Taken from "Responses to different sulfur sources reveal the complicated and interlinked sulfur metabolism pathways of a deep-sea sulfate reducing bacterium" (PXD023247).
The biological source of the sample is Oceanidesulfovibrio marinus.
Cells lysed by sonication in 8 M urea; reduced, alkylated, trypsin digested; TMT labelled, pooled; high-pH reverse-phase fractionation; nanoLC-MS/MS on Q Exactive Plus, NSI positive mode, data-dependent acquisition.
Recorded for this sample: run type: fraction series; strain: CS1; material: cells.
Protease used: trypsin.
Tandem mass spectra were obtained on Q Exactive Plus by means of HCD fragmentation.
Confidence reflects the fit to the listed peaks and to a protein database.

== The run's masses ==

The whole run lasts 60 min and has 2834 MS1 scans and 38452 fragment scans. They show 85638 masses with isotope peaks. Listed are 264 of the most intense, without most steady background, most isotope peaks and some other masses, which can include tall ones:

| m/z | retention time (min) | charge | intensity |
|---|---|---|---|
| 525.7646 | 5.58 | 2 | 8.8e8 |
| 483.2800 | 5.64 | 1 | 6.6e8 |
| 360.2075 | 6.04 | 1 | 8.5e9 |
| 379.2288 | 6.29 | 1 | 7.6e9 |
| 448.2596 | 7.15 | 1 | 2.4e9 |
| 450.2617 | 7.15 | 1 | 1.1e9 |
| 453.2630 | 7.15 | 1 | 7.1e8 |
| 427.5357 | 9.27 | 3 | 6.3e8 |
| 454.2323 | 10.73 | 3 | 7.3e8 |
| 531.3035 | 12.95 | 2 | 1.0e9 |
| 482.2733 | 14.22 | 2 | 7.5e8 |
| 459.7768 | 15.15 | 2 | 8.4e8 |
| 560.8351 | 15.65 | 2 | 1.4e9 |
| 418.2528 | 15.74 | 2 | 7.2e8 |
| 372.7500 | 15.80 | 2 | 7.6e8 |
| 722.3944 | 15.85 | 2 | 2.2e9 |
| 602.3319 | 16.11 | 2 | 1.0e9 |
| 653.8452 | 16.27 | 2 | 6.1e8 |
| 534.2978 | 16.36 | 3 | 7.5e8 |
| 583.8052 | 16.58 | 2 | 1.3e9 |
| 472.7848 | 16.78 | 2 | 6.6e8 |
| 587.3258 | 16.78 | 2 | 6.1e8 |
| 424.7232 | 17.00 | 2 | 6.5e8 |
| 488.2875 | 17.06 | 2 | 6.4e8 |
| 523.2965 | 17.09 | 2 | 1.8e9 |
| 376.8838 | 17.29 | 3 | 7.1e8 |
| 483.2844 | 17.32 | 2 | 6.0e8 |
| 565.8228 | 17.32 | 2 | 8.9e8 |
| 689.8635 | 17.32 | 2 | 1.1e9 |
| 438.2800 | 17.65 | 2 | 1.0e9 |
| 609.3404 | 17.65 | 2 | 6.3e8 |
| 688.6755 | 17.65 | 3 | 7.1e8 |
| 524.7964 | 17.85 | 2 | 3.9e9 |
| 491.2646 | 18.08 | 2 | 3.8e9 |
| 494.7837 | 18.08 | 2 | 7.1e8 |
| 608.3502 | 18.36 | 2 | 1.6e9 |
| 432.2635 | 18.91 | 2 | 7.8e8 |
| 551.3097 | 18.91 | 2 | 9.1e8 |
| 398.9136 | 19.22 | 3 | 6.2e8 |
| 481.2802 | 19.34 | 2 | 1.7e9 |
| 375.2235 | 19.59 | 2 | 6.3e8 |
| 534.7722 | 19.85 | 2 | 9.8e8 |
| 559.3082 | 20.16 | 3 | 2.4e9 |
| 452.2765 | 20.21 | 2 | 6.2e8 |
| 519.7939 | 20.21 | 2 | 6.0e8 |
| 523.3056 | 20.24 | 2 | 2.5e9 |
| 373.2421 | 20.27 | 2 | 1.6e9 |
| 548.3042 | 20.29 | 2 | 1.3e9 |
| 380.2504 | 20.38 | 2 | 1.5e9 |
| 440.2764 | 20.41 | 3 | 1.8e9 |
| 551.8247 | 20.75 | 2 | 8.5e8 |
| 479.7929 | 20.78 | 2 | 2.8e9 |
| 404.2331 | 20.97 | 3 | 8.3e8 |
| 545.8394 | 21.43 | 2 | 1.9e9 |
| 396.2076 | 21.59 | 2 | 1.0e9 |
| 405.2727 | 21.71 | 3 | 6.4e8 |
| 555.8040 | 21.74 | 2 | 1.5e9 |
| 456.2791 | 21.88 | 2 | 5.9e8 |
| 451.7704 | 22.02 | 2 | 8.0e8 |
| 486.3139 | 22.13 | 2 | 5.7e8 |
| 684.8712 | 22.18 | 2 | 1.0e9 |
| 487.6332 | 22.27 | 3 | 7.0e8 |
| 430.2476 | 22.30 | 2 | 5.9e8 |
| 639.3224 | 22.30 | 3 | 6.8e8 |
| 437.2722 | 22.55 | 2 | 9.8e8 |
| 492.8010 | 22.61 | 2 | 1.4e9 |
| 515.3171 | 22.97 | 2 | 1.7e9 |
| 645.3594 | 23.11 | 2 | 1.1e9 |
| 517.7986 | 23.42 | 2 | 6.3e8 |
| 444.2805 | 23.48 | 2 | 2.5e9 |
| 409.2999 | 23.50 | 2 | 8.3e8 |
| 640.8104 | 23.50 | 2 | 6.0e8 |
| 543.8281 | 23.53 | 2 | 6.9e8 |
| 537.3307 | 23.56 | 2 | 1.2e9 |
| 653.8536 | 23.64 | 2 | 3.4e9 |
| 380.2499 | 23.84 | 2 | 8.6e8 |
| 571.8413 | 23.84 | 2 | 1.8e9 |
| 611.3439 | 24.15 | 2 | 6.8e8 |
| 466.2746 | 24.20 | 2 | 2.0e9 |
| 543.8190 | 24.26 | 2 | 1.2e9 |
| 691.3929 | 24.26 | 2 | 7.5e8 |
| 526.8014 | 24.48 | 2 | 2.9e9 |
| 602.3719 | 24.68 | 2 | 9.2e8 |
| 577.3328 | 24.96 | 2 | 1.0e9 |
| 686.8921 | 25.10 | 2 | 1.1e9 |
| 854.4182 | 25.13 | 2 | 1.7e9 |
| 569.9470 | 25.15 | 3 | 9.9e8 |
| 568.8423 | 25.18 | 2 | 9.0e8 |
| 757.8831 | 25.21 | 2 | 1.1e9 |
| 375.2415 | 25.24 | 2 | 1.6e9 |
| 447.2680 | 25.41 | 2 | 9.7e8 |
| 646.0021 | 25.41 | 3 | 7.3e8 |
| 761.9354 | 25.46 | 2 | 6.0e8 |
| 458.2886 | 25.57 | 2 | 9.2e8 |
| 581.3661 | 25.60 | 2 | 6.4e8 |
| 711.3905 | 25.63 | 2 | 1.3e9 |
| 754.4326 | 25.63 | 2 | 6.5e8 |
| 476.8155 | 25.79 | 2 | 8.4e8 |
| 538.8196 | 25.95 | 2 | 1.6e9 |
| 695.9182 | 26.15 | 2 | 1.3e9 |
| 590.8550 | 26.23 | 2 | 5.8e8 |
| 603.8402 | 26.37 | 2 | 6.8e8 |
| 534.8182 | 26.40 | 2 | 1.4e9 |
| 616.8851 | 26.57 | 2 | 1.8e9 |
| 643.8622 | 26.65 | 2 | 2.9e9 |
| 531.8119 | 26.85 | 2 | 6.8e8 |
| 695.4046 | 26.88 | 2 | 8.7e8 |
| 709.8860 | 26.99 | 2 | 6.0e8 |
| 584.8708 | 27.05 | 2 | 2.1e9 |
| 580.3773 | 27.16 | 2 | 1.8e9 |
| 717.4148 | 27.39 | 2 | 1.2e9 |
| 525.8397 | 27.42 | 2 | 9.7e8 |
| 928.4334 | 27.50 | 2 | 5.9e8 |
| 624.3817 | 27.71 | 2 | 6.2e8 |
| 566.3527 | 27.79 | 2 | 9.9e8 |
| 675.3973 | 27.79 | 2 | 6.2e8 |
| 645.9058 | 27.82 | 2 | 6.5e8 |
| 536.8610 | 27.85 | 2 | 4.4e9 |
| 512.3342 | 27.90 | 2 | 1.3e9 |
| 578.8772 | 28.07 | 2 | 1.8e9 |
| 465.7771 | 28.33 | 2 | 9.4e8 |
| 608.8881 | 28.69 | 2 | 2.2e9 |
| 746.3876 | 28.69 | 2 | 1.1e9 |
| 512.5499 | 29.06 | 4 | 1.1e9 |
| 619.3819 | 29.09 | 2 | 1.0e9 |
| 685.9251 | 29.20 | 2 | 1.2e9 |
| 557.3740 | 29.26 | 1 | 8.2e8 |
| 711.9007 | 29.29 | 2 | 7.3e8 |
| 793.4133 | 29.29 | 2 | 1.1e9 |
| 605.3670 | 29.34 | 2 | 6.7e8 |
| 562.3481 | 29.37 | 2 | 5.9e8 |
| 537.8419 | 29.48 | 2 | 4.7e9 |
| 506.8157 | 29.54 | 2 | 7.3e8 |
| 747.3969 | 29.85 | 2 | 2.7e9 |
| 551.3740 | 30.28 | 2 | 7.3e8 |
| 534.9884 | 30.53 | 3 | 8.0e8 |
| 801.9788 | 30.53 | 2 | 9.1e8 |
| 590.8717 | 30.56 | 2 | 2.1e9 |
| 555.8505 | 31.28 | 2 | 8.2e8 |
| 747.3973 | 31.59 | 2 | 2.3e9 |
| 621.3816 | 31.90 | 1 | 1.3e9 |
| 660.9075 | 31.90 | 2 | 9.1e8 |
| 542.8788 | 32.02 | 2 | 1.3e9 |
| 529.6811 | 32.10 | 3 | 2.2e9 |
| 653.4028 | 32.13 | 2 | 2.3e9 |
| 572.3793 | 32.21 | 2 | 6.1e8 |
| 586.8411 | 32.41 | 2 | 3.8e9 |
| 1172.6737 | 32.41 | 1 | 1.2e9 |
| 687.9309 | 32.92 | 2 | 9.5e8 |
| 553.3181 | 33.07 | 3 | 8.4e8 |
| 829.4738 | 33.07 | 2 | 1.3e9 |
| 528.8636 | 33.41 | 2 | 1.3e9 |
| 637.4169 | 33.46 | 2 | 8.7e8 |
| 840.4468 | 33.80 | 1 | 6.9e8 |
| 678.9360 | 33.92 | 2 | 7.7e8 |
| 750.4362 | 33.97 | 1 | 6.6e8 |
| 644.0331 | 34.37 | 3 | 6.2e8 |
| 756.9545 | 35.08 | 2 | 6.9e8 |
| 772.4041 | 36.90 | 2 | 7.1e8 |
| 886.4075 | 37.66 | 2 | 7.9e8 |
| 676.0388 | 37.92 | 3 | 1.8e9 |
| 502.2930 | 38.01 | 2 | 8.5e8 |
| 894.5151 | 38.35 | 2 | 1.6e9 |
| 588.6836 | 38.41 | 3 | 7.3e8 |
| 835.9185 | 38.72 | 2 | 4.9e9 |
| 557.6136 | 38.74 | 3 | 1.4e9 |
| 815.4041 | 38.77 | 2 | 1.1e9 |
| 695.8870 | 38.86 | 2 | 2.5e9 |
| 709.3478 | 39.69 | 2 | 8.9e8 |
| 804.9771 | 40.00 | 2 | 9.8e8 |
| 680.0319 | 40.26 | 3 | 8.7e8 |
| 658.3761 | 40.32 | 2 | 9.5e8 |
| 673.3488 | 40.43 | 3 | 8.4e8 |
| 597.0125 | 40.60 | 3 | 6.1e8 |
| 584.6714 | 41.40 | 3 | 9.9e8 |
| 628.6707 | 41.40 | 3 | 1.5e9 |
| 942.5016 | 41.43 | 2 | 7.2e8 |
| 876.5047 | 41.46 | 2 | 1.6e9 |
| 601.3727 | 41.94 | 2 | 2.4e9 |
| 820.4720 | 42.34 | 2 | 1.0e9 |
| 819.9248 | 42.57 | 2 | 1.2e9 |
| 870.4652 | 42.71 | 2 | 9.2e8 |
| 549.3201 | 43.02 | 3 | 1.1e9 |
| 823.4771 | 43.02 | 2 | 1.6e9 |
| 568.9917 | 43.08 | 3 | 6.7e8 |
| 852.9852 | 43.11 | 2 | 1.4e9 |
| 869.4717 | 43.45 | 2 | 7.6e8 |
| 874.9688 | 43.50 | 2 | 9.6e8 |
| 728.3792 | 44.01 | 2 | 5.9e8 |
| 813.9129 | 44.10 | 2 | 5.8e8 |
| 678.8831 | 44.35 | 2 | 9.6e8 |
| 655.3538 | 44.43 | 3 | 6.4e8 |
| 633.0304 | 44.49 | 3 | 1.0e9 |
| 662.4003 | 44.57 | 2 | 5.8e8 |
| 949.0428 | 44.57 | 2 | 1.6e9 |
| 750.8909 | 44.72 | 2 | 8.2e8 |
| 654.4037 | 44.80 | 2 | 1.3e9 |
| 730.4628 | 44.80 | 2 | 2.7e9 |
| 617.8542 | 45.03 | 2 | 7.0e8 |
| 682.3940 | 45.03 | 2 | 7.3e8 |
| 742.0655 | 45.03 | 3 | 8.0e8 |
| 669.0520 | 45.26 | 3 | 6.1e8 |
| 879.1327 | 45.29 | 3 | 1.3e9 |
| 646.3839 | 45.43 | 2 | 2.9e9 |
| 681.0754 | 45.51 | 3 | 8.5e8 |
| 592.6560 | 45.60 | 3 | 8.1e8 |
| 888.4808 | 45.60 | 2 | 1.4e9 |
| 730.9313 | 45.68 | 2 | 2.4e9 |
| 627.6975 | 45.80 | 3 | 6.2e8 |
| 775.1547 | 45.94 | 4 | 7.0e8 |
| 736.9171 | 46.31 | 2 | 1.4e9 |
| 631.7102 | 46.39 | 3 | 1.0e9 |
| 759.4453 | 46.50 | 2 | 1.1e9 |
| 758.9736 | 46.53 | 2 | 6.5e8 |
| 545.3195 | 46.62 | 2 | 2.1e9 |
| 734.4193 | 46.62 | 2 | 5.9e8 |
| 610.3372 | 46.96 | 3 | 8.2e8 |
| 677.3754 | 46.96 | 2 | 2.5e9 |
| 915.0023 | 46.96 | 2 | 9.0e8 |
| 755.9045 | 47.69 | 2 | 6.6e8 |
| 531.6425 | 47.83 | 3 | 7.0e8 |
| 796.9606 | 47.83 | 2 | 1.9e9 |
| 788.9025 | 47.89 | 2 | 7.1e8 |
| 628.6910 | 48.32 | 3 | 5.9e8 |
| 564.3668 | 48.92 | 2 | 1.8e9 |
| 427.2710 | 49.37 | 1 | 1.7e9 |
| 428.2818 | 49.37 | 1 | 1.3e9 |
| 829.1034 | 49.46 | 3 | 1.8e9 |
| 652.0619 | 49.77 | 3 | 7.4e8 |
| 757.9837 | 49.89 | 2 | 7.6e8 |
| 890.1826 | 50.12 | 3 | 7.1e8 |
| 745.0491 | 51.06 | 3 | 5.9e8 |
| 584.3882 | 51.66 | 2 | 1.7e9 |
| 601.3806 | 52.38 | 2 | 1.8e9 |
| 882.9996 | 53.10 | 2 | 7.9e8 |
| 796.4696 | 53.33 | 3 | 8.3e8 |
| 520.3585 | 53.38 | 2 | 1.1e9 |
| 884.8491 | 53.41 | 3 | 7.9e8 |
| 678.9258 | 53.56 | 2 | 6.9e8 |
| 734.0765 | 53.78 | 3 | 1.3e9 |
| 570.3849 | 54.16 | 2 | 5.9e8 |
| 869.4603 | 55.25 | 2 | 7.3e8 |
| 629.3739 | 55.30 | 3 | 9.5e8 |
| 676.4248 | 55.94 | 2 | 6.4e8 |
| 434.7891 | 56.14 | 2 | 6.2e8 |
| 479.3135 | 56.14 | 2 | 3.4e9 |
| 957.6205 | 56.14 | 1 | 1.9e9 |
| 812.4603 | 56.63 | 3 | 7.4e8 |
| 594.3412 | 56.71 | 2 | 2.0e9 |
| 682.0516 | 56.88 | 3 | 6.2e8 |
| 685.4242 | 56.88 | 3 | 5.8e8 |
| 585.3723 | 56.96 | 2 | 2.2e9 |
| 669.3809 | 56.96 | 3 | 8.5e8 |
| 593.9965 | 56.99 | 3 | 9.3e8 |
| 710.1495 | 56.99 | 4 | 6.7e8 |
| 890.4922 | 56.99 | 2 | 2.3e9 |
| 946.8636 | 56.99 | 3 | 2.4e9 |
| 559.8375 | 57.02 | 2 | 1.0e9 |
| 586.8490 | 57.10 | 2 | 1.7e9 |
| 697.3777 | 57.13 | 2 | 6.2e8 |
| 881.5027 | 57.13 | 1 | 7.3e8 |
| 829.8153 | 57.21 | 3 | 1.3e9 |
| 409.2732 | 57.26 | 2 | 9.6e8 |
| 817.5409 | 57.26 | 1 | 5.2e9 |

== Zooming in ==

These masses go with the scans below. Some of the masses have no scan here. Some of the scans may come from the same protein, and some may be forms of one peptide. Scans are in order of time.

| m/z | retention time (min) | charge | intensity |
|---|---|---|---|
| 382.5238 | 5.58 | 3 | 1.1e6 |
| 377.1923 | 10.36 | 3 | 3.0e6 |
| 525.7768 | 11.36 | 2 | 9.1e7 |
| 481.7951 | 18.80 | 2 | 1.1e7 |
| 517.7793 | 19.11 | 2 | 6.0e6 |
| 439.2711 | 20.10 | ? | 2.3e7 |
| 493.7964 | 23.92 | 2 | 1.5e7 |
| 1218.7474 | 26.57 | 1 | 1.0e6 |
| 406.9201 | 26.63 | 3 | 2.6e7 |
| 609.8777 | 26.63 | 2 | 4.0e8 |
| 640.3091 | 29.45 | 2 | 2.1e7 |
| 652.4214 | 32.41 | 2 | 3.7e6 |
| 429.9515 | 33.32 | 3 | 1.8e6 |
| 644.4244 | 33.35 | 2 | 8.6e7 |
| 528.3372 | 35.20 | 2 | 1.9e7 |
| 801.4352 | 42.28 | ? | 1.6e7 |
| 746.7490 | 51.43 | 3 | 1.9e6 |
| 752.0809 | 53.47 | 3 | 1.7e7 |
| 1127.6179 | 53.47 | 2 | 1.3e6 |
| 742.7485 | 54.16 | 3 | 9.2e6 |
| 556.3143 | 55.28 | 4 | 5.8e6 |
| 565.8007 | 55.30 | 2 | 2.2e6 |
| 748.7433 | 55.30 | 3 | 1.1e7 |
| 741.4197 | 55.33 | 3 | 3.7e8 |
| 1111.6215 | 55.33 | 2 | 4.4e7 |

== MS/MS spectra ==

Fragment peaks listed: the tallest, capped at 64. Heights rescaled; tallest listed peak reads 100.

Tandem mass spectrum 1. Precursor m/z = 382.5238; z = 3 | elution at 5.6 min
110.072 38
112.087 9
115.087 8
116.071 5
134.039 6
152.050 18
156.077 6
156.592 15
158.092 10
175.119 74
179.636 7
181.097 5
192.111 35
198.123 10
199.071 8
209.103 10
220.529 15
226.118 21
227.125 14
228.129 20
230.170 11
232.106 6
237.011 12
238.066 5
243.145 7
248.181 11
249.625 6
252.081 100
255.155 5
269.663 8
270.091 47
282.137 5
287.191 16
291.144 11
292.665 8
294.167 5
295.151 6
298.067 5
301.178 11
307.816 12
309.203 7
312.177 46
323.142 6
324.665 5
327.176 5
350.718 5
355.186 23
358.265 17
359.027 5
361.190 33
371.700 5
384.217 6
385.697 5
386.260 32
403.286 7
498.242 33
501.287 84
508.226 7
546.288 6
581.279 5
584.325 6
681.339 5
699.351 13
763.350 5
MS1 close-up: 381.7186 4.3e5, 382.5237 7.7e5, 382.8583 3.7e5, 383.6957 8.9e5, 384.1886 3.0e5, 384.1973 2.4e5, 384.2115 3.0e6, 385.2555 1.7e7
Labelled peaks:
mz,ion
501.29,b3
175.12,y1
312.18,y2
110.07,imm H
192.11,y3(2+)
498.24,y4
361.19,parent-CH4SO(3+)
386.26,b2
358.27,a2
287.19,b1
156.59,y2(2+)
699.35,b5-CH4SO
291.14,y5-CH4SO(2+)
230.17,tag ion
158.09,y1-NH3
209.10,int AH
112.09,imm R-NH3
323.14,y5(2+)
249.63,y4(2+)
295.15,y2-NH3
584.33,b4-CH4SO
763.35,b5
294.17,y2-H2O
581.28,y5-CH4SO
Proposed peptides:
- (+229.16)-GVDM(+15.99)DAHR: 99%
Protein: Pyrroline-5-carboxylate reductase (proC, A0A6P1ZEE9)

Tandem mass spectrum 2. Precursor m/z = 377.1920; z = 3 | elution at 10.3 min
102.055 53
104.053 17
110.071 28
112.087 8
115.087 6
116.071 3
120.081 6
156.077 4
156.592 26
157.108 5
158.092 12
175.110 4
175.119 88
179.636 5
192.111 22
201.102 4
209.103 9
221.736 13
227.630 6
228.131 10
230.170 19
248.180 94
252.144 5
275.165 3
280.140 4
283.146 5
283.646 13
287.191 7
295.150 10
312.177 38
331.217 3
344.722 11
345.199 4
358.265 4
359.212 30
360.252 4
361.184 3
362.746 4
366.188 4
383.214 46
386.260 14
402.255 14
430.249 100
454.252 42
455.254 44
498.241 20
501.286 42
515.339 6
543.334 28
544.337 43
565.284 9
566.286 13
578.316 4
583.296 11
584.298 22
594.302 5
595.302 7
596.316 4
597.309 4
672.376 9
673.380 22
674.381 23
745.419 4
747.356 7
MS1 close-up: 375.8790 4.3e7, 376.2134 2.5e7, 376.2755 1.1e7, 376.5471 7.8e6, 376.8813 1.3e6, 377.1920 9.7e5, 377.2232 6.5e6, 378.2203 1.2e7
Against scan 1, this peptide measures about 16.00 Da lighter. The peaks in common include that scan's b1, b2, b3, y1, y2, y2(2+), y3(2+) and y4. Moved by the same mass: that scan's b5 to 747.36.
Labelled peaks:
mz,ion
175.12,y1
383.21,y3
501.29,b3
312.18,y2
110.07,imm H
156.59,y2(2+)
192.11,y3(2+)
498.24,y4
230.17,tag ion
104.05,imm M
386.26,b2
158.09,y1-NH3
295.15,y2-NH3
565.28,parent(2+)
112.09,imm R-NH3
287.19,b1
747.36,b5
157.11,y1-H2O
366.19,y3-NH3
358.27,a2
Proposed peptides:
- (+229.16)-GVDMDAHR: 99%
Protein: Pyrroline-5-carboxylate reductase (proC, A0A6P1ZEE9)

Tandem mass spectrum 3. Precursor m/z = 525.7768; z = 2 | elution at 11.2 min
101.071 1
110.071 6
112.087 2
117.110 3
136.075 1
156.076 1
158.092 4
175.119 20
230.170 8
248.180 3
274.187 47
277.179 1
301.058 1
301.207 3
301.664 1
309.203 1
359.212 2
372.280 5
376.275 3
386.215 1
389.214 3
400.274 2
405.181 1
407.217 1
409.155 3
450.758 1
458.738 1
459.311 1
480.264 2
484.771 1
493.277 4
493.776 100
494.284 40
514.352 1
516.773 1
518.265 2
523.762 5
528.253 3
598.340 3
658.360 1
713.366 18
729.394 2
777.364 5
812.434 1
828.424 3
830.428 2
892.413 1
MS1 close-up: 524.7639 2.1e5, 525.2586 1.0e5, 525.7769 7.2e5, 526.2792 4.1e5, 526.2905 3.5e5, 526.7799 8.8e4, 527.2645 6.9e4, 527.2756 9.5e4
Labelled peaks:
mz,ion
493.78,parent-CH4SO(2+)
274.19,y2
175.12,y1
713.37,b5-CH4SO
230.17,tag ion
777.36,b5
372.28,a2
158.09,y1-NH3
301.21,b1
389.21,y3
598.34,b4-CH4SO
400.27,b2
112.09,imm R-NH3
812.43,b6-CH4SO
516.77,parent-H2O(2+)
Proposed peptides:
- (+229.16)-AVM(+15.99)DDVR: 98%
Protein: Multidrug efflux pump subunit AcrB (DQK91_10065, A0A6P1ZGU5)

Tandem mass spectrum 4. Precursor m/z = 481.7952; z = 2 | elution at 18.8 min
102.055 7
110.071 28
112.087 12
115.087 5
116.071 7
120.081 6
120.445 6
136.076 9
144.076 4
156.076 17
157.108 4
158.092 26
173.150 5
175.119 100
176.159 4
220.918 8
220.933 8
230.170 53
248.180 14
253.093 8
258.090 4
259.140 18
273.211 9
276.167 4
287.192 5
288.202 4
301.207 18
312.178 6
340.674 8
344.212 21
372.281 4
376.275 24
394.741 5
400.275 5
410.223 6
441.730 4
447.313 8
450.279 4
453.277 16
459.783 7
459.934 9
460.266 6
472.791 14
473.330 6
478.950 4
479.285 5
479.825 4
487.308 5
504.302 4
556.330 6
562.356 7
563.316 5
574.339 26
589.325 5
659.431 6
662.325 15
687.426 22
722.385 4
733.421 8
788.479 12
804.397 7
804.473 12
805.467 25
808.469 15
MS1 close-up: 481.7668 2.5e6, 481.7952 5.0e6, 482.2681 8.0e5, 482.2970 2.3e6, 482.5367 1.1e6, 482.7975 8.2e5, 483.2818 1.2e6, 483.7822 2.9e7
Labelled peaks:
mz,ion
175.12,y1
230.17,tag ion
158.09,y1-NH3
574.34,b4
687.43,b5
259.14,y2-NH3
472.79,parent-H2O(2+)
112.09,imm R-NH3
788.48,b6
659.43,a5
556.33,b4-H2O
487.31,b3
287.19,b1
400.28,b2
563.32,y5
276.17,y2
157.11,y1-H2O
372.28,a2
Proposed peptides:
- (+229.16)-GISSITR: 99%
Protein: Multidrug efflux pump subunit AcrB (DQK91_10065, A0A6P1ZGU5)

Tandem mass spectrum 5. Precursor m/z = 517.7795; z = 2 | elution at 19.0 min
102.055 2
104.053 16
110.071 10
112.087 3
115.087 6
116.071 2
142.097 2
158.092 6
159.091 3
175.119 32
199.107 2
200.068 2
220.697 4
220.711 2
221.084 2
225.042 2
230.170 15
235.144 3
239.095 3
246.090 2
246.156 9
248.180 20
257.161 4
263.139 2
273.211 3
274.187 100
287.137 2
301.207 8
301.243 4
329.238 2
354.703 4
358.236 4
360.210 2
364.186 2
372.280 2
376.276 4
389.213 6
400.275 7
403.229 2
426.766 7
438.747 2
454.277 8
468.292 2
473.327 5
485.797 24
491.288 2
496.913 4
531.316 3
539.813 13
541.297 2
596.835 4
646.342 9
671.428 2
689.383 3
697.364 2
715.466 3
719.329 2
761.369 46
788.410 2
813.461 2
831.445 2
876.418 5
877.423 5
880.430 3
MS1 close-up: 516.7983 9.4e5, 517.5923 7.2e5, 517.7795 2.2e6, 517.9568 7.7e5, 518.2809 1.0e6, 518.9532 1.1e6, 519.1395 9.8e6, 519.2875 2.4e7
Against scan 3, this peptide measures about 15.99 Da lighter. Shared peaks include that scan's b1, b2, y1, y2 and y3. Moved by the same mass: that scan's b5 to 761.37.
Labelled peaks:
mz,ion
274.19,y2
761.37,b5
175.12,y1
104.05,imm M
230.17,tag ion
646.34,b4
301.21,b1
400.28,b2
158.09,y1-NH3
389.21,y3
257.16,y2-NH3
273.21,a1
112.09,imm R-NH3
531.32,b3
372.28,a2
Proposed peptides:
- (+229.16)-AVMDDVR: 99%
Protein: Multidrug efflux pump subunit AcrB (DQK91_10065, A0A6P1ZGU5)

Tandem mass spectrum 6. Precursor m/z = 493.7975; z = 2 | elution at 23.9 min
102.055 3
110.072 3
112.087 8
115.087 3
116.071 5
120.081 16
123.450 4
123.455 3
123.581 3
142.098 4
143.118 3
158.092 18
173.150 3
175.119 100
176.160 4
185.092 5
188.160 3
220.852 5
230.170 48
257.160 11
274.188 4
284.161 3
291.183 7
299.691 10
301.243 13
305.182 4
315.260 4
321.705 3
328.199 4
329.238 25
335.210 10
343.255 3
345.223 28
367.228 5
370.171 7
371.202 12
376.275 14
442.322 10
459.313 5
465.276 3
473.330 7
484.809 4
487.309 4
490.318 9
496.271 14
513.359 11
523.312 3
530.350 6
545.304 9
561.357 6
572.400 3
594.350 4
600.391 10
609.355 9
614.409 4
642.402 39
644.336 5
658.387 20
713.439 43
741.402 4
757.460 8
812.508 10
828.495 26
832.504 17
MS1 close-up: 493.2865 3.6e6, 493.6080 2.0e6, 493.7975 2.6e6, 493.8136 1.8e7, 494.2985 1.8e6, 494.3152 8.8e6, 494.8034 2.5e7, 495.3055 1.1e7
Labelled peaks:
mz,ion
175.12,y1
230.17,tag ion
158.09,y1-NH3
600.39,b4
112.09,imm R-NH3
370.17,y3-NH3
644.34,y6
459.31,a3
487.31,b3
315.26,a1
343.26,b1
572.40,a4
Proposed peptides:
- (+229.16)-ISGLPDR: 55%
- another sequence or form: 45%
Protein: Multidrug efflux pump subunit AcrB (DQK91_10065, A0A6P1ZGU5), if the peptide is right
Probable co-eluting peptide: (+229.16)-VIAEAVR, 2+, precursor 493.81. Ions: y2 274.19, y3 345.22, b2 442.32, b3 513.36, y5 545.30, b4 642.40, y6 658.39, b5 713.44, b6 812.51

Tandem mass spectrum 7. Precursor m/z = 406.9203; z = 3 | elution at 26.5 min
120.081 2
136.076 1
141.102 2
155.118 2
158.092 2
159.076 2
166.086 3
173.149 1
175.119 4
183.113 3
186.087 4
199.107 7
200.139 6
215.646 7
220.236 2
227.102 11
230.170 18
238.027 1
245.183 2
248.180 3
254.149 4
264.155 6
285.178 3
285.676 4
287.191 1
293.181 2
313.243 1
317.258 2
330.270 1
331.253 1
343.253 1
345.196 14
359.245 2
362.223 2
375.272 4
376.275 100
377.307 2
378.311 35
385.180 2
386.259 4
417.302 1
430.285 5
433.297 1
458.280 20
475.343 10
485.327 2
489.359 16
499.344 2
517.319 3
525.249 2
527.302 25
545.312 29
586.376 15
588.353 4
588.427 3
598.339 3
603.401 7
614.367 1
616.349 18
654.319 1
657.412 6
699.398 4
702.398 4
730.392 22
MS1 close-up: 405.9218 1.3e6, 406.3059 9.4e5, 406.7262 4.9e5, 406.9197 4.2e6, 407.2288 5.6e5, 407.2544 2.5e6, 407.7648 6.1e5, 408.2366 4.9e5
Labelled peaks:
mz,ion
376.28,y1
545.31,b3
527.30,b3-H2O
730.39,b5
458.28,b2
616.35,b4
230.17,tag ion
489.36,y2
586.38,y3-NH3
345.20,b1
603.40,y3
657.41,y4-NH3
430.29,a2
702.40,a5
186.09,int AN
588.35,a4
598.34,b4-H2O
517.32,a3
158.09,int AN-CO
359.25,y1-NH3
245.18,y2(2+)
159.08,int SA
Proposed peptides:
- (+229.16)-DISANIK(+229.16): 99%
Protein: Small ribosomal subunit protein uS13 (rpsM, A0A6P1ZCU5)

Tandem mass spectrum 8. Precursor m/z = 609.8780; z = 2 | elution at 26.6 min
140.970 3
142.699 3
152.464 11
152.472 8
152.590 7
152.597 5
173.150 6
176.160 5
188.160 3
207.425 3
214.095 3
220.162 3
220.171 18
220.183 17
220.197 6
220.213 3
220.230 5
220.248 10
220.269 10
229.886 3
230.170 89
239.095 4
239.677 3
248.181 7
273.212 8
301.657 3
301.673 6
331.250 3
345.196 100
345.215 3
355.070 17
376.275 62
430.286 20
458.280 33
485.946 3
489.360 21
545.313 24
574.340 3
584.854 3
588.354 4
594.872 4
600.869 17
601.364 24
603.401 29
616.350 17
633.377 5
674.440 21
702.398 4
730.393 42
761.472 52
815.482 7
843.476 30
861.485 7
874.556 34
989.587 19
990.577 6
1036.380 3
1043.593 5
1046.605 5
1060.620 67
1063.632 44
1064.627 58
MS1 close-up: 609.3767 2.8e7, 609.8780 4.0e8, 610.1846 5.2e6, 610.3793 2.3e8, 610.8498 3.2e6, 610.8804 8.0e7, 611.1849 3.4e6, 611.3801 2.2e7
Same neutral mass as scan 7, at another charge and at about the same time. Recurring here: that scan's b1, b2, b3, b4, b5, y1, y2 and y3.
Labelled peaks:
mz,ion
345.20,b1
230.17,tag ion
376.28,y1
761.47,y5
730.39,b5
874.56,y6
458.28,b2
843.48,b6
603.40,y3
601.36,parent-NH3(2+)
545.31,b3
489.36,y2
674.44,y4
430.29,a2
616.35,b4
600.87,parent-H2O(2+)
815.48,a6
588.35,a4
702.40,a5
Proposed peptides:
- (+229.16)-DISANIK(+229.16): 99%
Protein: Small ribosomal subunit protein uS13 (rpsM, A0A6P1ZCU5)

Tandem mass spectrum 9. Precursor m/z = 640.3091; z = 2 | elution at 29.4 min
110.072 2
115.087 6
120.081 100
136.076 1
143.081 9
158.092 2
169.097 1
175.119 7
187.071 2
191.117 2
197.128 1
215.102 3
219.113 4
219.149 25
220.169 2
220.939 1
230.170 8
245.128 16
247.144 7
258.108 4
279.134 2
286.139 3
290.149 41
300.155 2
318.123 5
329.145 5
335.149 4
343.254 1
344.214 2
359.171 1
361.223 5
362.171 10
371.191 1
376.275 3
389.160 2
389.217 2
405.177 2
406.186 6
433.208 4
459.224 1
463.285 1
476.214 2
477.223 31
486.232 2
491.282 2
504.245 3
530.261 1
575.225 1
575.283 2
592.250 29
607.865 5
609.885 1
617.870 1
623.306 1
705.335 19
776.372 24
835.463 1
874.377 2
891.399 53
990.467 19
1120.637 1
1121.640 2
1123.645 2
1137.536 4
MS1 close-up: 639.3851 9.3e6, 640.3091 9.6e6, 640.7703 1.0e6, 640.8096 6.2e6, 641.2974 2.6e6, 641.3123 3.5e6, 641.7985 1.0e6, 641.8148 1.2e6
Labelled peaks:
mz,ion
120.08,imm F
891.40,y8
290.15,b3
477.22,y4
592.25,y5
219.15,int FV-CO
776.37,y7
990.47,y9
705.34,y6
362.17,int FVD
143.08,b2
175.12,y1
247.14,int FV
406.19,y3
115.09,a2
318.12,y2-NH3
361.22,a4
219.11,int AF
1137.54,y10
433.21,int AFVD
258.11,int DAA
335.15,y2
286.14,int VDA
504.25,b5
215.10,int VD
191.12,int AF-CO
389.16,y3-NH3
389.22,b4
300.16,int DAI
486.23,b5-H2O
187.07,int DA
874.38,y8-NH3
575.28,b6
158.09,y1-NH3
575.23,y5-NH3
371.19,int AIDA
Proposed peptides:
- AAFVDAIDAAC(+57.02)R: 99%
Protein: Pyrroline-5-carboxylate reductase (proC, A0A6P1ZEE9)

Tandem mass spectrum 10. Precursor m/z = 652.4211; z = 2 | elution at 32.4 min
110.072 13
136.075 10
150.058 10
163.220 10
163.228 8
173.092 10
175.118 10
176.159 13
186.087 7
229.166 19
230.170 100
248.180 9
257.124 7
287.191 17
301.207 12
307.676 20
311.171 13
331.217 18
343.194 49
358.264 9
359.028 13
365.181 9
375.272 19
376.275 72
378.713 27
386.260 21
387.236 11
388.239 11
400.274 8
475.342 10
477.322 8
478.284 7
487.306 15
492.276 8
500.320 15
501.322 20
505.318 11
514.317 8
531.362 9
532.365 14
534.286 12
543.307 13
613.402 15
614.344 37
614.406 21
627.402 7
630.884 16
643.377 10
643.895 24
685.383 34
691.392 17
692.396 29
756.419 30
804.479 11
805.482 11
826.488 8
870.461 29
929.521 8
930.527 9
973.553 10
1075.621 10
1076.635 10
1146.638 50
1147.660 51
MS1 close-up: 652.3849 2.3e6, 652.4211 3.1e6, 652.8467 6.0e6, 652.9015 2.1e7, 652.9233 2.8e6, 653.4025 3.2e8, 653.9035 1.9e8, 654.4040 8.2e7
Labelled peaks:
mz,ion
230.17,tag ion
376.28,y1
301.21,b1
358.26,y1-H2O
400.27,b2
477.32,y2
514.32,b3
627.40,b4
Proposed peptides:
- (+229.16)-AVNLTVTK(+229.16): 90%
Protein: Multidrug efflux pump subunit AcrB (DQK91_10065, A0A6P1ZGU5)
Probable co-eluting peptide: (+229.16)-GTLIC(+57.02)GVK(+229.16), 2+, precursor 653.40. Ions: b2 388.24, y2 475.34, b3 501.32, y3 532.37, b4 614.41, y4 692.40, y5 805.48, b7 930.53

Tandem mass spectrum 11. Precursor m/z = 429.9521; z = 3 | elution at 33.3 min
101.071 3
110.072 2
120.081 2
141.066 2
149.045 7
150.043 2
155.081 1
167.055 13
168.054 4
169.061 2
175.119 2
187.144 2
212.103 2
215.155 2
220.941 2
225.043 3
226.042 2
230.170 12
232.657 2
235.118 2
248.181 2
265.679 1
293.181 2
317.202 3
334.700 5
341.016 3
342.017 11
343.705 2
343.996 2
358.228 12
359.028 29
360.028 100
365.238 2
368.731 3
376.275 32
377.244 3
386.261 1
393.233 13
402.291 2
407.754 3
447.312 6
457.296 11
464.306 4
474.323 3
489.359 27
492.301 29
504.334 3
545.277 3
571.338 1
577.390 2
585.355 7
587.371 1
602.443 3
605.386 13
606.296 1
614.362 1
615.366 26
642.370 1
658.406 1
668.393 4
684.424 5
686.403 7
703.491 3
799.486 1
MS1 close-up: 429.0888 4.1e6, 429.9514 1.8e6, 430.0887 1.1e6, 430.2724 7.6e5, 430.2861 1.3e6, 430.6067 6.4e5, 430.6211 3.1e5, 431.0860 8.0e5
Labelled peaks:
mz,ion
376.28,y1
489.36,y2
230.17,tag ion
358.23,b1
457.30,b2
686.40,b4
585.36,b3
668.39,b4-H2O
602.44,y3
703.49,y4
101.07,imm Q
799.49,b5
658.41,a4
Proposed peptides:
- (+229.16)-QVQTLLK(+229.16): 99%
Protein: Pyrroline-5-carboxylate reductase (proC, A0A6P1ZEE9)

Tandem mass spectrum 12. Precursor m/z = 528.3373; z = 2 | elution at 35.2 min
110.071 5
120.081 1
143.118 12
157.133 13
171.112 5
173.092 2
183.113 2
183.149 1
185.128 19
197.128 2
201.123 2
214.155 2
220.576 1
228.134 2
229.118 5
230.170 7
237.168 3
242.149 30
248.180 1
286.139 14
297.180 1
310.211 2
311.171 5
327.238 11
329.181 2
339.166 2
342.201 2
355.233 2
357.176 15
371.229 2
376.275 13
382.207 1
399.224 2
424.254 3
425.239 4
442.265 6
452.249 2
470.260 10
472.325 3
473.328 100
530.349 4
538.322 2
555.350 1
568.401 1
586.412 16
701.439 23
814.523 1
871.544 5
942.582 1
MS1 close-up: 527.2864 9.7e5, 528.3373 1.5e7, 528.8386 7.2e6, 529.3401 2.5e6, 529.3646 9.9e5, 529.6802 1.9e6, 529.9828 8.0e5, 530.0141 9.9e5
Labelled peaks:
mz,ion
473.33,y2
242.15,b3
701.44,y4
185.13,b2
586.41,y3
357.18,int AGID
286.14,int GID
376.28,y1
157.13,a2
143.12,int GI-CO
327.24,a4
470.26,b5
230.17,tag ion
442.27,a5
871.54,y6
229.12,int ID
171.11,int GI
201.12,int ID-CO
399.22,int GIDL
214.16,a3
342.20,int IDL
355.23,b4
452.25,b5-H2O
942.58,y7
814.52,y5
568.40,y3-H2O
Proposed peptides:
- IAGIDLPK(+229.16): 99%
Protein: Small ribosomal subunit protein uS13 (rpsM, A0A6P1ZCU5)

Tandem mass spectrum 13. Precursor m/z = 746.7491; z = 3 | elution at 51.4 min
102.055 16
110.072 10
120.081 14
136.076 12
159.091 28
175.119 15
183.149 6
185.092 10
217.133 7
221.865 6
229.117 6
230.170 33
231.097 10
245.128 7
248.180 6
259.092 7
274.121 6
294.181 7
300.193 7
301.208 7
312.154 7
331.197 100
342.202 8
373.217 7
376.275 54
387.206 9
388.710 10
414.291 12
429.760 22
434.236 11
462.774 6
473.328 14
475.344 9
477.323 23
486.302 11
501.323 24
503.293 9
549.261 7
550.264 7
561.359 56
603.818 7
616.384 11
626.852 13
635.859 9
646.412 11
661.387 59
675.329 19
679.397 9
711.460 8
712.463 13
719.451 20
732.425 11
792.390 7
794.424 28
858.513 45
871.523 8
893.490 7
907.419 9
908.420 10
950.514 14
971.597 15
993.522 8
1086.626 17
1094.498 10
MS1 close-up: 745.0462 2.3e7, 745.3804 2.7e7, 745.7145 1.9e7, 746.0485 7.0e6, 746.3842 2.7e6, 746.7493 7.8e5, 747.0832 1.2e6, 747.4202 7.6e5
Labelled peaks:
mz,ion
331.20,y3-H2O(2+)
661.39,y3-H2O
376.28,y1
858.51,b6
230.17,tag ion
159.09,imm W
794.42,y4
477.32,y2
1086.63,b8
102.06,imm E
971.60,b7
950.51,y6
616.38,b4
388.71,y4-H2O(2+)
679.40,y3
342.20,int ILD
893.49,y5
229.12,int LD
Proposed peptides:
- (+229.16)-TTALEILDTTGVDW(+15.99)TK(+229.16): 90%
Protein: Small ribosomal subunit protein uS13 (rpsM, A0A6P1ZCU5)

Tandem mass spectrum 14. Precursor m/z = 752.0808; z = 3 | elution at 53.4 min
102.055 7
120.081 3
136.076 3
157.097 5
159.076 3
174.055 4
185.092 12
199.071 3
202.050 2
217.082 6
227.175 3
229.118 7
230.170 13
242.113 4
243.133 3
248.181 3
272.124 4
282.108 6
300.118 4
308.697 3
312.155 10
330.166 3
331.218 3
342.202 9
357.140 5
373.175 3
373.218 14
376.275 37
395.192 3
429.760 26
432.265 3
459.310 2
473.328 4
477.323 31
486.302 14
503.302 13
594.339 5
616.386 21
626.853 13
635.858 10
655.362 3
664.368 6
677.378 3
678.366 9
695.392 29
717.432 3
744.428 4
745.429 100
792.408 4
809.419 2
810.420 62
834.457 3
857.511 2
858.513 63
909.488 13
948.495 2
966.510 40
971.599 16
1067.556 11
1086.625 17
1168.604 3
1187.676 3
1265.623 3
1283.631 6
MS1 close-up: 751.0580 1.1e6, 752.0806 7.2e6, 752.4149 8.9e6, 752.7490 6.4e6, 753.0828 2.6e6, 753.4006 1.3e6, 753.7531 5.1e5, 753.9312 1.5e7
Relative to scan 13, the neutral mass is about 16.00 Da heavier. Recurring here: scan 13's b4, b6, b7, b8, y1 and y2. Moved by the same mass: that scan's y3 to 695.39, y4 to 810.42, y5 to 909.49, y6 to 966.51.
Labelled peaks:
mz,ion
745.43,b5
858.51,b6
810.42,y4
966.51,y6
376.28,y1
477.32,y2
695.39,y3
616.39,b4
1086.63,b8
971.60,b7
909.49,y5
230.17,tag ion
503.30,b3
1067.56,y7
312.16,int LDT-H2O
342.20,int ILD
678.37,y3-NH3
229.12,int LD
102.06,imm E
1283.63,y9
217.08,int DT
157.10,int GV
792.41,y4-H2O
272.12,int GVD
1168.60,y8
227.18,int IL
243.13,int LE
677.38,y3-H2O
717.43,a5
1187.68,b9
331.22,b1
330.17,int LDT
1265.62,y9-H2O
159.08,int TG
199.07,int DT-H2O
432.27,b2
948.50,y6-H2O
459.31,y2-H2O
Proposed peptides:
- (+229.16)-TTALEILDTTGVDW(+31.99)TK(+229.16): 90%
Protein: Small ribosomal subunit protein uS13 (rpsM, A0A6P1ZCU5)

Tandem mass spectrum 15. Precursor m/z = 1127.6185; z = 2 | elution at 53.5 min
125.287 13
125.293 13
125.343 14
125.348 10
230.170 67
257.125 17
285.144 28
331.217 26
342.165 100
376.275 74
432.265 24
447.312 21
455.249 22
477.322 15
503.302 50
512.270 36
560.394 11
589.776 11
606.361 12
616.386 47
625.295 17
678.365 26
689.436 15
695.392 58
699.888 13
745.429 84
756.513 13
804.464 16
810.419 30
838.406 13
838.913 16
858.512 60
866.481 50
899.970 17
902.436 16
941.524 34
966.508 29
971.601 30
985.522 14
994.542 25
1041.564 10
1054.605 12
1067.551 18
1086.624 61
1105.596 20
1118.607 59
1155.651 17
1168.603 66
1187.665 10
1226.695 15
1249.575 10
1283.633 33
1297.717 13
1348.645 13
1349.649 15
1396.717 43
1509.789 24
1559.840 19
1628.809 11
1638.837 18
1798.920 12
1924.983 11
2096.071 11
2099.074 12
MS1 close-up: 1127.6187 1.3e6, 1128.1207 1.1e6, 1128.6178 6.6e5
The same neutral mass as scan 14, at another charge and at about the same time. Recurring here: scan 14's y1, y2, y3, y4, y6, y7, y8 and y9.
Labelled peaks:
mz,ion
745.43,b5
376.28,y1
230.17,tag ion
1168.60,y8
1086.62,b8
858.51,b6
1118.61,parent-H2O(2+)
695.39,y3
503.30,b3
616.39,b4
1396.72,y10
1283.63,y9
810.42,y4
971.60,b7
966.51,y6
331.22,b1
678.37,y3-NH3
432.27,b2
1509.79,y11
1559.84,b13
1638.84,y12
1067.55,y7
477.32,y2
1187.67,b9
Proposed peptides:
- (+229.16)-TTALEILDTTGVDW(+31.99)TK(+229.16): 90%
Protein: Small ribosomal subunit protein uS13 (rpsM, A0A6P1ZCU5)

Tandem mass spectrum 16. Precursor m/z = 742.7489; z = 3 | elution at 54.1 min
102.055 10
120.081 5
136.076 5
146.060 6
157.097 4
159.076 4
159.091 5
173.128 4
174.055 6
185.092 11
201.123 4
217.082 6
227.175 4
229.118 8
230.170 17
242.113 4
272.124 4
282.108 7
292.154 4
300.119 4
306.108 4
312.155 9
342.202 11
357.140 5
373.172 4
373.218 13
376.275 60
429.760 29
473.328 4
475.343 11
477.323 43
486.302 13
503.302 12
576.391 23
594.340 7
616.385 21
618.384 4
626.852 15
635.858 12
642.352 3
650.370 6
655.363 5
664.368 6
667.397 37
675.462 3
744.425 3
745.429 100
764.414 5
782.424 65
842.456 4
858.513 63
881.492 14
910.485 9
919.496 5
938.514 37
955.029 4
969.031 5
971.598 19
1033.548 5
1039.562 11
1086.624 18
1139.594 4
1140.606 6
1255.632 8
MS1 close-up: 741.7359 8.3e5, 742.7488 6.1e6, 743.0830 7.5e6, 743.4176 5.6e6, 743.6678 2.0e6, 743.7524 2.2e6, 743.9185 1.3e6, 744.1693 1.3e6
Against scan 13, this peptide measures about 12.00 Da lighter. Recurring here: that scan's b4, b6, b7, b8, y1 and y2. Shifted by that mass: scan 13's y3 to 667.40, y4 to 782.42, y5 to 881.49, y6 to 938.51.
Labelled peaks:
mz,ion
745.43,b5
782.42,y4
858.51,b6
376.28,y1
477.32,y2
667.40,y3
938.51,y6
616.39,b4
971.60,b7
1086.62,b8
230.17,tag ion
881.49,y5
503.30,b3
1039.56,y7
342.20,int ILD
102.06,imm E
229.12,int LD
1255.63,y9
217.08,int DT
650.37,y3-NH3
1140.61,y8
764.41,y4-H2O
159.09,imm W
157.10,int GV
272.12,int GVD
306.11,int DW(+3.99)
201.12,int LD-CO
373.17,int TGVD
227.18,int IL
159.08,int TG
Proposed peptides:
- (+229.16)-TTALEILDTTGVDW(+3.99)TK(+229.16): 90%
Protein: Small ribosomal subunit protein uS13 (rpsM, A0A6P1ZCU5)

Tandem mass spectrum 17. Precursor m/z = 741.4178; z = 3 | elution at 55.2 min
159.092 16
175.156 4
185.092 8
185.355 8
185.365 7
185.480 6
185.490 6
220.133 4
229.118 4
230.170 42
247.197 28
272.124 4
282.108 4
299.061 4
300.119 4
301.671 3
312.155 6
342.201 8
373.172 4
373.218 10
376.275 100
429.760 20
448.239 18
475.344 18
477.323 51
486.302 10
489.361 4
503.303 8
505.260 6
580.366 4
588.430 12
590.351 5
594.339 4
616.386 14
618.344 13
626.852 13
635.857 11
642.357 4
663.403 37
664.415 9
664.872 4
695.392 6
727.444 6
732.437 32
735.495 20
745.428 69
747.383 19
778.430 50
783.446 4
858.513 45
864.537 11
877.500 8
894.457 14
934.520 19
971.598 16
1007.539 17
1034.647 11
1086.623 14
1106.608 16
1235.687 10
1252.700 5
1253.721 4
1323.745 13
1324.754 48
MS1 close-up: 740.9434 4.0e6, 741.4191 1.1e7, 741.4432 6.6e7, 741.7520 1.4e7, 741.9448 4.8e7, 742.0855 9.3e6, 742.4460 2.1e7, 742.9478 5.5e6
Against scan 16, this peptide measures about 3.99 Da lighter. Shared peaks include that scan's b3, b4, b5, b6, b7, b8, y1 and y2. Moved by the same mass: that scan's y3 to 663.40, y4 to 778.43, y5 to 877.50, y6 to 934.52.
Labelled peaks:
mz,ion
376.28,y1
745.43,b5
477.32,y2
778.43,y4
858.51,b6
230.17,tag ion
663.40,y3
934.52,y6
159.09,imm W
971.60,b7
1086.62,b8
616.39,b4
342.20,int ILD
503.30,b3
877.50,y5
229.12,int LD
272.12,int GVD
373.17,int TGVD
Proposed peptides:
- (+229.16)-TTALEILDTTGVDWTK(+229.16): 99%
Protein: Small ribosomal subunit protein uS13 (rpsM, A0A6P1ZCU5)

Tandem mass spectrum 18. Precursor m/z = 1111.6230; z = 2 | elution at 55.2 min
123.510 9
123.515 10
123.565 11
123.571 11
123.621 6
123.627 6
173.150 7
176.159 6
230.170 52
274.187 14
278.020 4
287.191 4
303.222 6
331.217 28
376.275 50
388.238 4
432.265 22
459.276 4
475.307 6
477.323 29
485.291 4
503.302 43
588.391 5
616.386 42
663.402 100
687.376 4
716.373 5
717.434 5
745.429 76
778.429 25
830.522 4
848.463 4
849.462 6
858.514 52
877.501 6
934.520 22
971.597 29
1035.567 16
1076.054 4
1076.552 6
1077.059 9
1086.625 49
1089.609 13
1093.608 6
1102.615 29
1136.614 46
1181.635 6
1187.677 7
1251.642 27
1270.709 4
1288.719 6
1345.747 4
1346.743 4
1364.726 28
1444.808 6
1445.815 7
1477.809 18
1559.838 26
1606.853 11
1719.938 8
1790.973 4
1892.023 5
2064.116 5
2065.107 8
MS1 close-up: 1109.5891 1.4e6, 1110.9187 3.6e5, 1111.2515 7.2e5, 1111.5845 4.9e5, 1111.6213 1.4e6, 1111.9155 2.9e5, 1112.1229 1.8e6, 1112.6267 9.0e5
Same neutral mass as scan 17, at another charge and at about the same time. The peaks in common include scan 17's b7, b8, y1, y2, y3, y4, y5 and y6.
Labelled peaks:
mz,ion
663.40,y3
745.43,b5
230.17,tag ion
858.51,b6
376.28,y1
1086.63,b8
1136.61,y8
503.30,b3
616.39,b4
1102.62,parent-H2O(2+)
971.60,b7
477.32,y2
1364.73,y10
331.22,b1
1251.64,y9
1559.84,b13
778.43,y4
934.52,y6
432.27,b2
1477.81,y11
1035.57,y7
1606.85,y12
1719.94,y13
1445.82,b12 iso1
1187.68,b9
475.31,a3
303.22,a1
1444.81,b12
1288.72,b10
877.50,y5
588.39,a4
717.43,a5
1892.02,y15
1346.74,b11 iso1
1790.97,y14
830.52,a6
1270.71,b10-H2O
1345.75,b11
485.29,b3-H2O
Proposed peptides:
- (+229.16)-TTALEILDTTGVDWTK(+229.16): 99%
Protein: Small ribosomal subunit protein uS13 (rpsM, A0A6P1ZCU5)

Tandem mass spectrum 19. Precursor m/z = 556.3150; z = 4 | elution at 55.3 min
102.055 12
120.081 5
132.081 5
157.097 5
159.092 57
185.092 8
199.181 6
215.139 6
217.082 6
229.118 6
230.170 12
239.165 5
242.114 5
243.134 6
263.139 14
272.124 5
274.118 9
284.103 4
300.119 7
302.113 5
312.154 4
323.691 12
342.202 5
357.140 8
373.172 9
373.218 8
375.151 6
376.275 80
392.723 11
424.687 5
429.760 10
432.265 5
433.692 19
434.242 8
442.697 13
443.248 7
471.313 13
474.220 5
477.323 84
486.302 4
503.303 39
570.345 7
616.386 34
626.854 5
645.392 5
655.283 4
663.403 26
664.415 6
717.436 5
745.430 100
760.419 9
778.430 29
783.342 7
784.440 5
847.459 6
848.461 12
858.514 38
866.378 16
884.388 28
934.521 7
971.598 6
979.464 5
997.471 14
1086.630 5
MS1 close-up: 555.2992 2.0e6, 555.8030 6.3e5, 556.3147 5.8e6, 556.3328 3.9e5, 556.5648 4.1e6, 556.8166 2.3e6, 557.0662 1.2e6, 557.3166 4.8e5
The same neutral mass as scan 18, in a different charge state and at about the same time. Shared peaks include that scan's b6, b7, b8, y1, y2, y3, y4 and y6.
Labelled peaks:
mz,ion
745.43,b5
477.32,y2
376.28,y1
159.09,imm W
503.30,b3
858.51,b6
616.39,b4
778.43,y4
663.40,y3
102.06,imm E
230.17,tag ion
323.69,y3-NH3(2+)
760.42,y4-H2O
274.12,int DW-CO
373.17,int TGVD
934.52,y6
443.25,int ILDT
229.12,int LD
217.08,int DT
971.60,b7
215.14,int LE-CO
375.15,int DTTG
243.13,int LE
239.17,y2(2+)
302.11,int DW
645.39,y3-H2O
342.20,int ILD
717.44,a5
157.10,int GV
272.12,int GVD
432.27,b2
1086.63,b8
Proposed peptides:
- (+229.16)-TTALEILDTTGVDWTK(+229.16): 99%
Protein: Small ribosomal subunit protein uS13 (rpsM, A0A6P1ZCU5)

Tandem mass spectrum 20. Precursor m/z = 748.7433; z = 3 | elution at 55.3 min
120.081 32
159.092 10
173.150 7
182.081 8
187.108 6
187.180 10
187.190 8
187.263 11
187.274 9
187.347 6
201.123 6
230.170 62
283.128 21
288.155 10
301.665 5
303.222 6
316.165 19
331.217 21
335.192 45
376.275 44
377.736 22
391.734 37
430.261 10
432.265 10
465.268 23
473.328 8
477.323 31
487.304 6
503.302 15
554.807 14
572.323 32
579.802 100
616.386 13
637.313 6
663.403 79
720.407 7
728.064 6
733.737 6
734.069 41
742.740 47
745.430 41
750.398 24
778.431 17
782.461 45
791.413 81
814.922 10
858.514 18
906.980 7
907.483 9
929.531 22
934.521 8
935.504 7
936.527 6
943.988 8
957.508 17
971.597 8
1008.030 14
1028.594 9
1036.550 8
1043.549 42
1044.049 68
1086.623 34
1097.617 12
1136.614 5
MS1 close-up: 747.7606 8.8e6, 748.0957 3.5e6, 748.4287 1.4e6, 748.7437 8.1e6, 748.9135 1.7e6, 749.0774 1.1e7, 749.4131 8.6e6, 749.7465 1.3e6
Relative to scan 17, this peptide measures about 21.98 Da heavier. Shared peaks include scan 17's b5, b6, b7, y1, y2, y3, y4 and y6.
Labelled peaks:
mz,ion
663.40,y3
230.17,tag ion
742.74,parent-H2O(3+)
376.28,y1
745.43,b5
477.32,y2
750.40,y11(2+)
331.22,b1
858.51,b6
778.43,y4
957.51,y15(2+)
503.30,b3
616.39,b4
432.27,b2
159.09,imm W
814.92,y12(2+)
907.48,y14(2+) iso1
934.52,y6
971.60,b7
906.98,y14(2+)
303.22,a1
637.31,y9(2+)
1136.61,y8
Proposed peptides:
- (+229.16)-TTALEILDTTGVDWTK(+229.16) plus a sodium ion in place of a proton (+21.982 Da), site not determined: 90%
Protein: Small ribosomal subunit protein uS13 (rpsM, A0A6P1ZCU5)

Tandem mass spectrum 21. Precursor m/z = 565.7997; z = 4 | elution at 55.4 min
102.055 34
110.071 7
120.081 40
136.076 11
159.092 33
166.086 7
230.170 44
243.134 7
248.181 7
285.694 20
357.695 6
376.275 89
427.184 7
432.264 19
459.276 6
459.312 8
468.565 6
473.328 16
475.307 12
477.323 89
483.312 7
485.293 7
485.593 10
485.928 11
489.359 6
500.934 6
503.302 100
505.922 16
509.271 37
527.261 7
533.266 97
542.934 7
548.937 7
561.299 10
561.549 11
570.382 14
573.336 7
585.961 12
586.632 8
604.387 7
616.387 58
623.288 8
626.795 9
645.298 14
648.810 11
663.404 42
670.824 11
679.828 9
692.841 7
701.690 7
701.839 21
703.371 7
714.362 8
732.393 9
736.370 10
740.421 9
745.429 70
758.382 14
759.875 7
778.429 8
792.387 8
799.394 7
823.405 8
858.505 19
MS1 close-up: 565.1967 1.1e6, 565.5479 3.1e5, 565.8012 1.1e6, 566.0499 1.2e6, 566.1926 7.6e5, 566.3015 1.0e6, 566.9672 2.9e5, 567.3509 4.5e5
Against scan 17, the neutral mass is about 37.94 Da heavier. The peaks in common include that scan's b3, b4, b5, b6, y1, y2, y3 and y4.
Labelled peaks:
mz,ion
503.30,b3
477.32,y2
376.28,y1
745.43,b5
616.39,b4
230.17,tag ion
663.40,y3
102.06,imm E
159.09,imm W
701.84,y10(2+)
858.51,b6
432.26,b2
645.30,y9(2+)
758.38,y11(2+)
475.31,a3
561.55,parent-H2O(4+) iso1
561.30,parent-H2O(4+)
459.31,y2-H2O
778.43,y4
485.29,b3-H2O
692.84,y10-H2O(2+)
243.13,int LE
Proposed peptides:
- (+229.16)-TTALEILDTTGVDWTK(+229.16) with a calcium ion in place of two protons (+37.947 Da); the site is not settled: 90%
Protein: Small ribosomal subunit protein uS13 (rpsM, A0A6P1ZCU5)

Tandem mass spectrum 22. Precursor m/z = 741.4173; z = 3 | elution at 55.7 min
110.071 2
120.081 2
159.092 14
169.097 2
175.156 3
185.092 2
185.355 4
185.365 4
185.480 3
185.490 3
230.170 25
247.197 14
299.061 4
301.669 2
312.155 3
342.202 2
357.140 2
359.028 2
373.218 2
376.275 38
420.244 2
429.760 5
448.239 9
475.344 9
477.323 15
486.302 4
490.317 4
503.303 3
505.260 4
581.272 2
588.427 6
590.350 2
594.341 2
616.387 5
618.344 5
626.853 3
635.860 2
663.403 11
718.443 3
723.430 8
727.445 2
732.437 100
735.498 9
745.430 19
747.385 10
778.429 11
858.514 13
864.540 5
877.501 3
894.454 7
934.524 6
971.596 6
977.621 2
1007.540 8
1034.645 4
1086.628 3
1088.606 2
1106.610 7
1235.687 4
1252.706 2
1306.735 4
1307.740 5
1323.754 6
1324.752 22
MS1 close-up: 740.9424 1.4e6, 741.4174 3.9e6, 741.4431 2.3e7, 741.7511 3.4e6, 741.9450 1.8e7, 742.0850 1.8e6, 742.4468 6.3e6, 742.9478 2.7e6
Same neutral mass as scan 19, at another charge and at about the same time. Recurring here: scan 19's b6, b7, b8, y1, y2, y3, y4 and y6.
Labelled peaks:
mz,ion
376.28,y1
230.17,tag ion
745.43,b5
477.32,y2
159.09,imm W
858.51,b6
778.43,y4
663.40,y3
934.52,y6
971.60,b7
616.39,b4
1086.63,b8
503.30,b3
877.50,y5
342.20,int ILD
Proposed peptides:
- (+229.16)-TTALEILDTTGVDWTK(+229.16): 99%
Protein: Small ribosomal subunit protein uS13 (rpsM, A0A6P1ZCU5)

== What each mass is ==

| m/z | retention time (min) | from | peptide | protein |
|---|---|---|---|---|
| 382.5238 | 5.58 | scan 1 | (+229.16)-GVDM(+15.99)DAHR | proC |
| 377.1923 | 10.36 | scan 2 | (+229.16)-GVDMDAHR | proC |
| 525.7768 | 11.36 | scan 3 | (+229.16)-AVM(+15.99)DDVR | Multidrug efflux pump subunit AcrB (A0A6P1ZGU5) |
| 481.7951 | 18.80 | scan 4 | (+229.16)-GISSITR | Multidrug efflux pump subunit AcrB (A0A6P1ZGU5) |
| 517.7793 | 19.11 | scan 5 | (+229.16)-AVMDDVR | Multidrug efflux pump subunit AcrB (A0A6P1ZGU5) |
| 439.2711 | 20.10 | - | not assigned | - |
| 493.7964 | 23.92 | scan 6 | (+229.16)-ISGLPDR (uncertain) | Multidrug efflux pump subunit AcrB (A0A6P1ZGU5), if the peptide is right |
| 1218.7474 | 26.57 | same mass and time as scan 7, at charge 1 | (+229.16)-DISANIK(+229.16) | rpsM |
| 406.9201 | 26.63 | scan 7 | (+229.16)-DISANIK(+229.16) | rpsM |
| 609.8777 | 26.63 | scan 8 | (+229.16)-DISANIK(+229.16) | rpsM |
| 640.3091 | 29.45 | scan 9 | AAFVDAIDAAC(+57.02)R | proC |
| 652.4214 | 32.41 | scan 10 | (+229.16)-AVNLTVTK(+229.16) | Multidrug efflux pump subunit AcrB (A0A6P1ZGU5) |
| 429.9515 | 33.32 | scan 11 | (+229.16)-QVQTLLK(+229.16) | proC |
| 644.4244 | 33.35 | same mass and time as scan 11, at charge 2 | (+229.16)-QVQTLLK(+229.16) | proC |
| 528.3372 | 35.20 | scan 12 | IAGIDLPK(+229.16) | rpsM |
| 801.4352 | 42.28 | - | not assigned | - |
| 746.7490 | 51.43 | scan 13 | (+229.16)-TTALEILDTTGVDW(+15.99)TK(+229.16) | rpsM |
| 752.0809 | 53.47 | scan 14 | (+229.16)-TTALEILDTTGVDW(+31.99)TK(+229.16) | rpsM |
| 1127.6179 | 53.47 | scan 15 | (+229.16)-TTALEILDTTGVDW(+31.99)TK(+229.16) | rpsM |
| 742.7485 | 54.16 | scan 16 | (+229.16)-TTALEILDTTGVDW(+3.99)TK(+229.16) | rpsM |
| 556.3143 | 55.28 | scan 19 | (+229.16)-TTALEILDTTGVDWTK(+229.16) | rpsM |
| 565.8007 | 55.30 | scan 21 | (+229.16)-TTALEILDTTGVDWTK(+229.16) + a calcium ion in place of two protons (+37.947 Da) (site open) | rpsM |
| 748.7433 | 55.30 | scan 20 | (+229.16)-TTALEILDTTGVDWTK(+229.16) with a sodium ion in place of a proton (+21.982 Da) (unlocalised) | rpsM |
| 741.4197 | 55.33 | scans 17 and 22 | (+229.16)-TTALEILDTTGVDWTK(+229.16) | rpsM |
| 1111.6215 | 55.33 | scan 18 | (+229.16)-TTALEILDTTGVDWTK(+229.16) | rpsM |

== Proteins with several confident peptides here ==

- Scans 1, 2, 9 and 11: 3 peptides of Pyrroline-5-carboxylate reductase (proC, A0A6P1ZEE9). These scans cover residues 31-38, 72-78 and 248-259 of its 266 residues.
- Scans 3, 4, 5 and 10: 3 peptides of Multidrug efflux pump subunit AcrB (DQK91_10065, A0A6P1ZGU5). These scans cover residues 282-289, 640-646 and 799-805 of its 1047 residues. Scan 6 may belong here too.
- Scans 7, 8, 12, 13, 14, 15, 16, 17, 18, 19, 20, 21 and 22: 3 peptides of Small ribosomal subunit protein uS13 (rpsM, A0A6P1ZCU5). These scans cover residues 4-11, 28-43 and 73-79 of its 123 residues.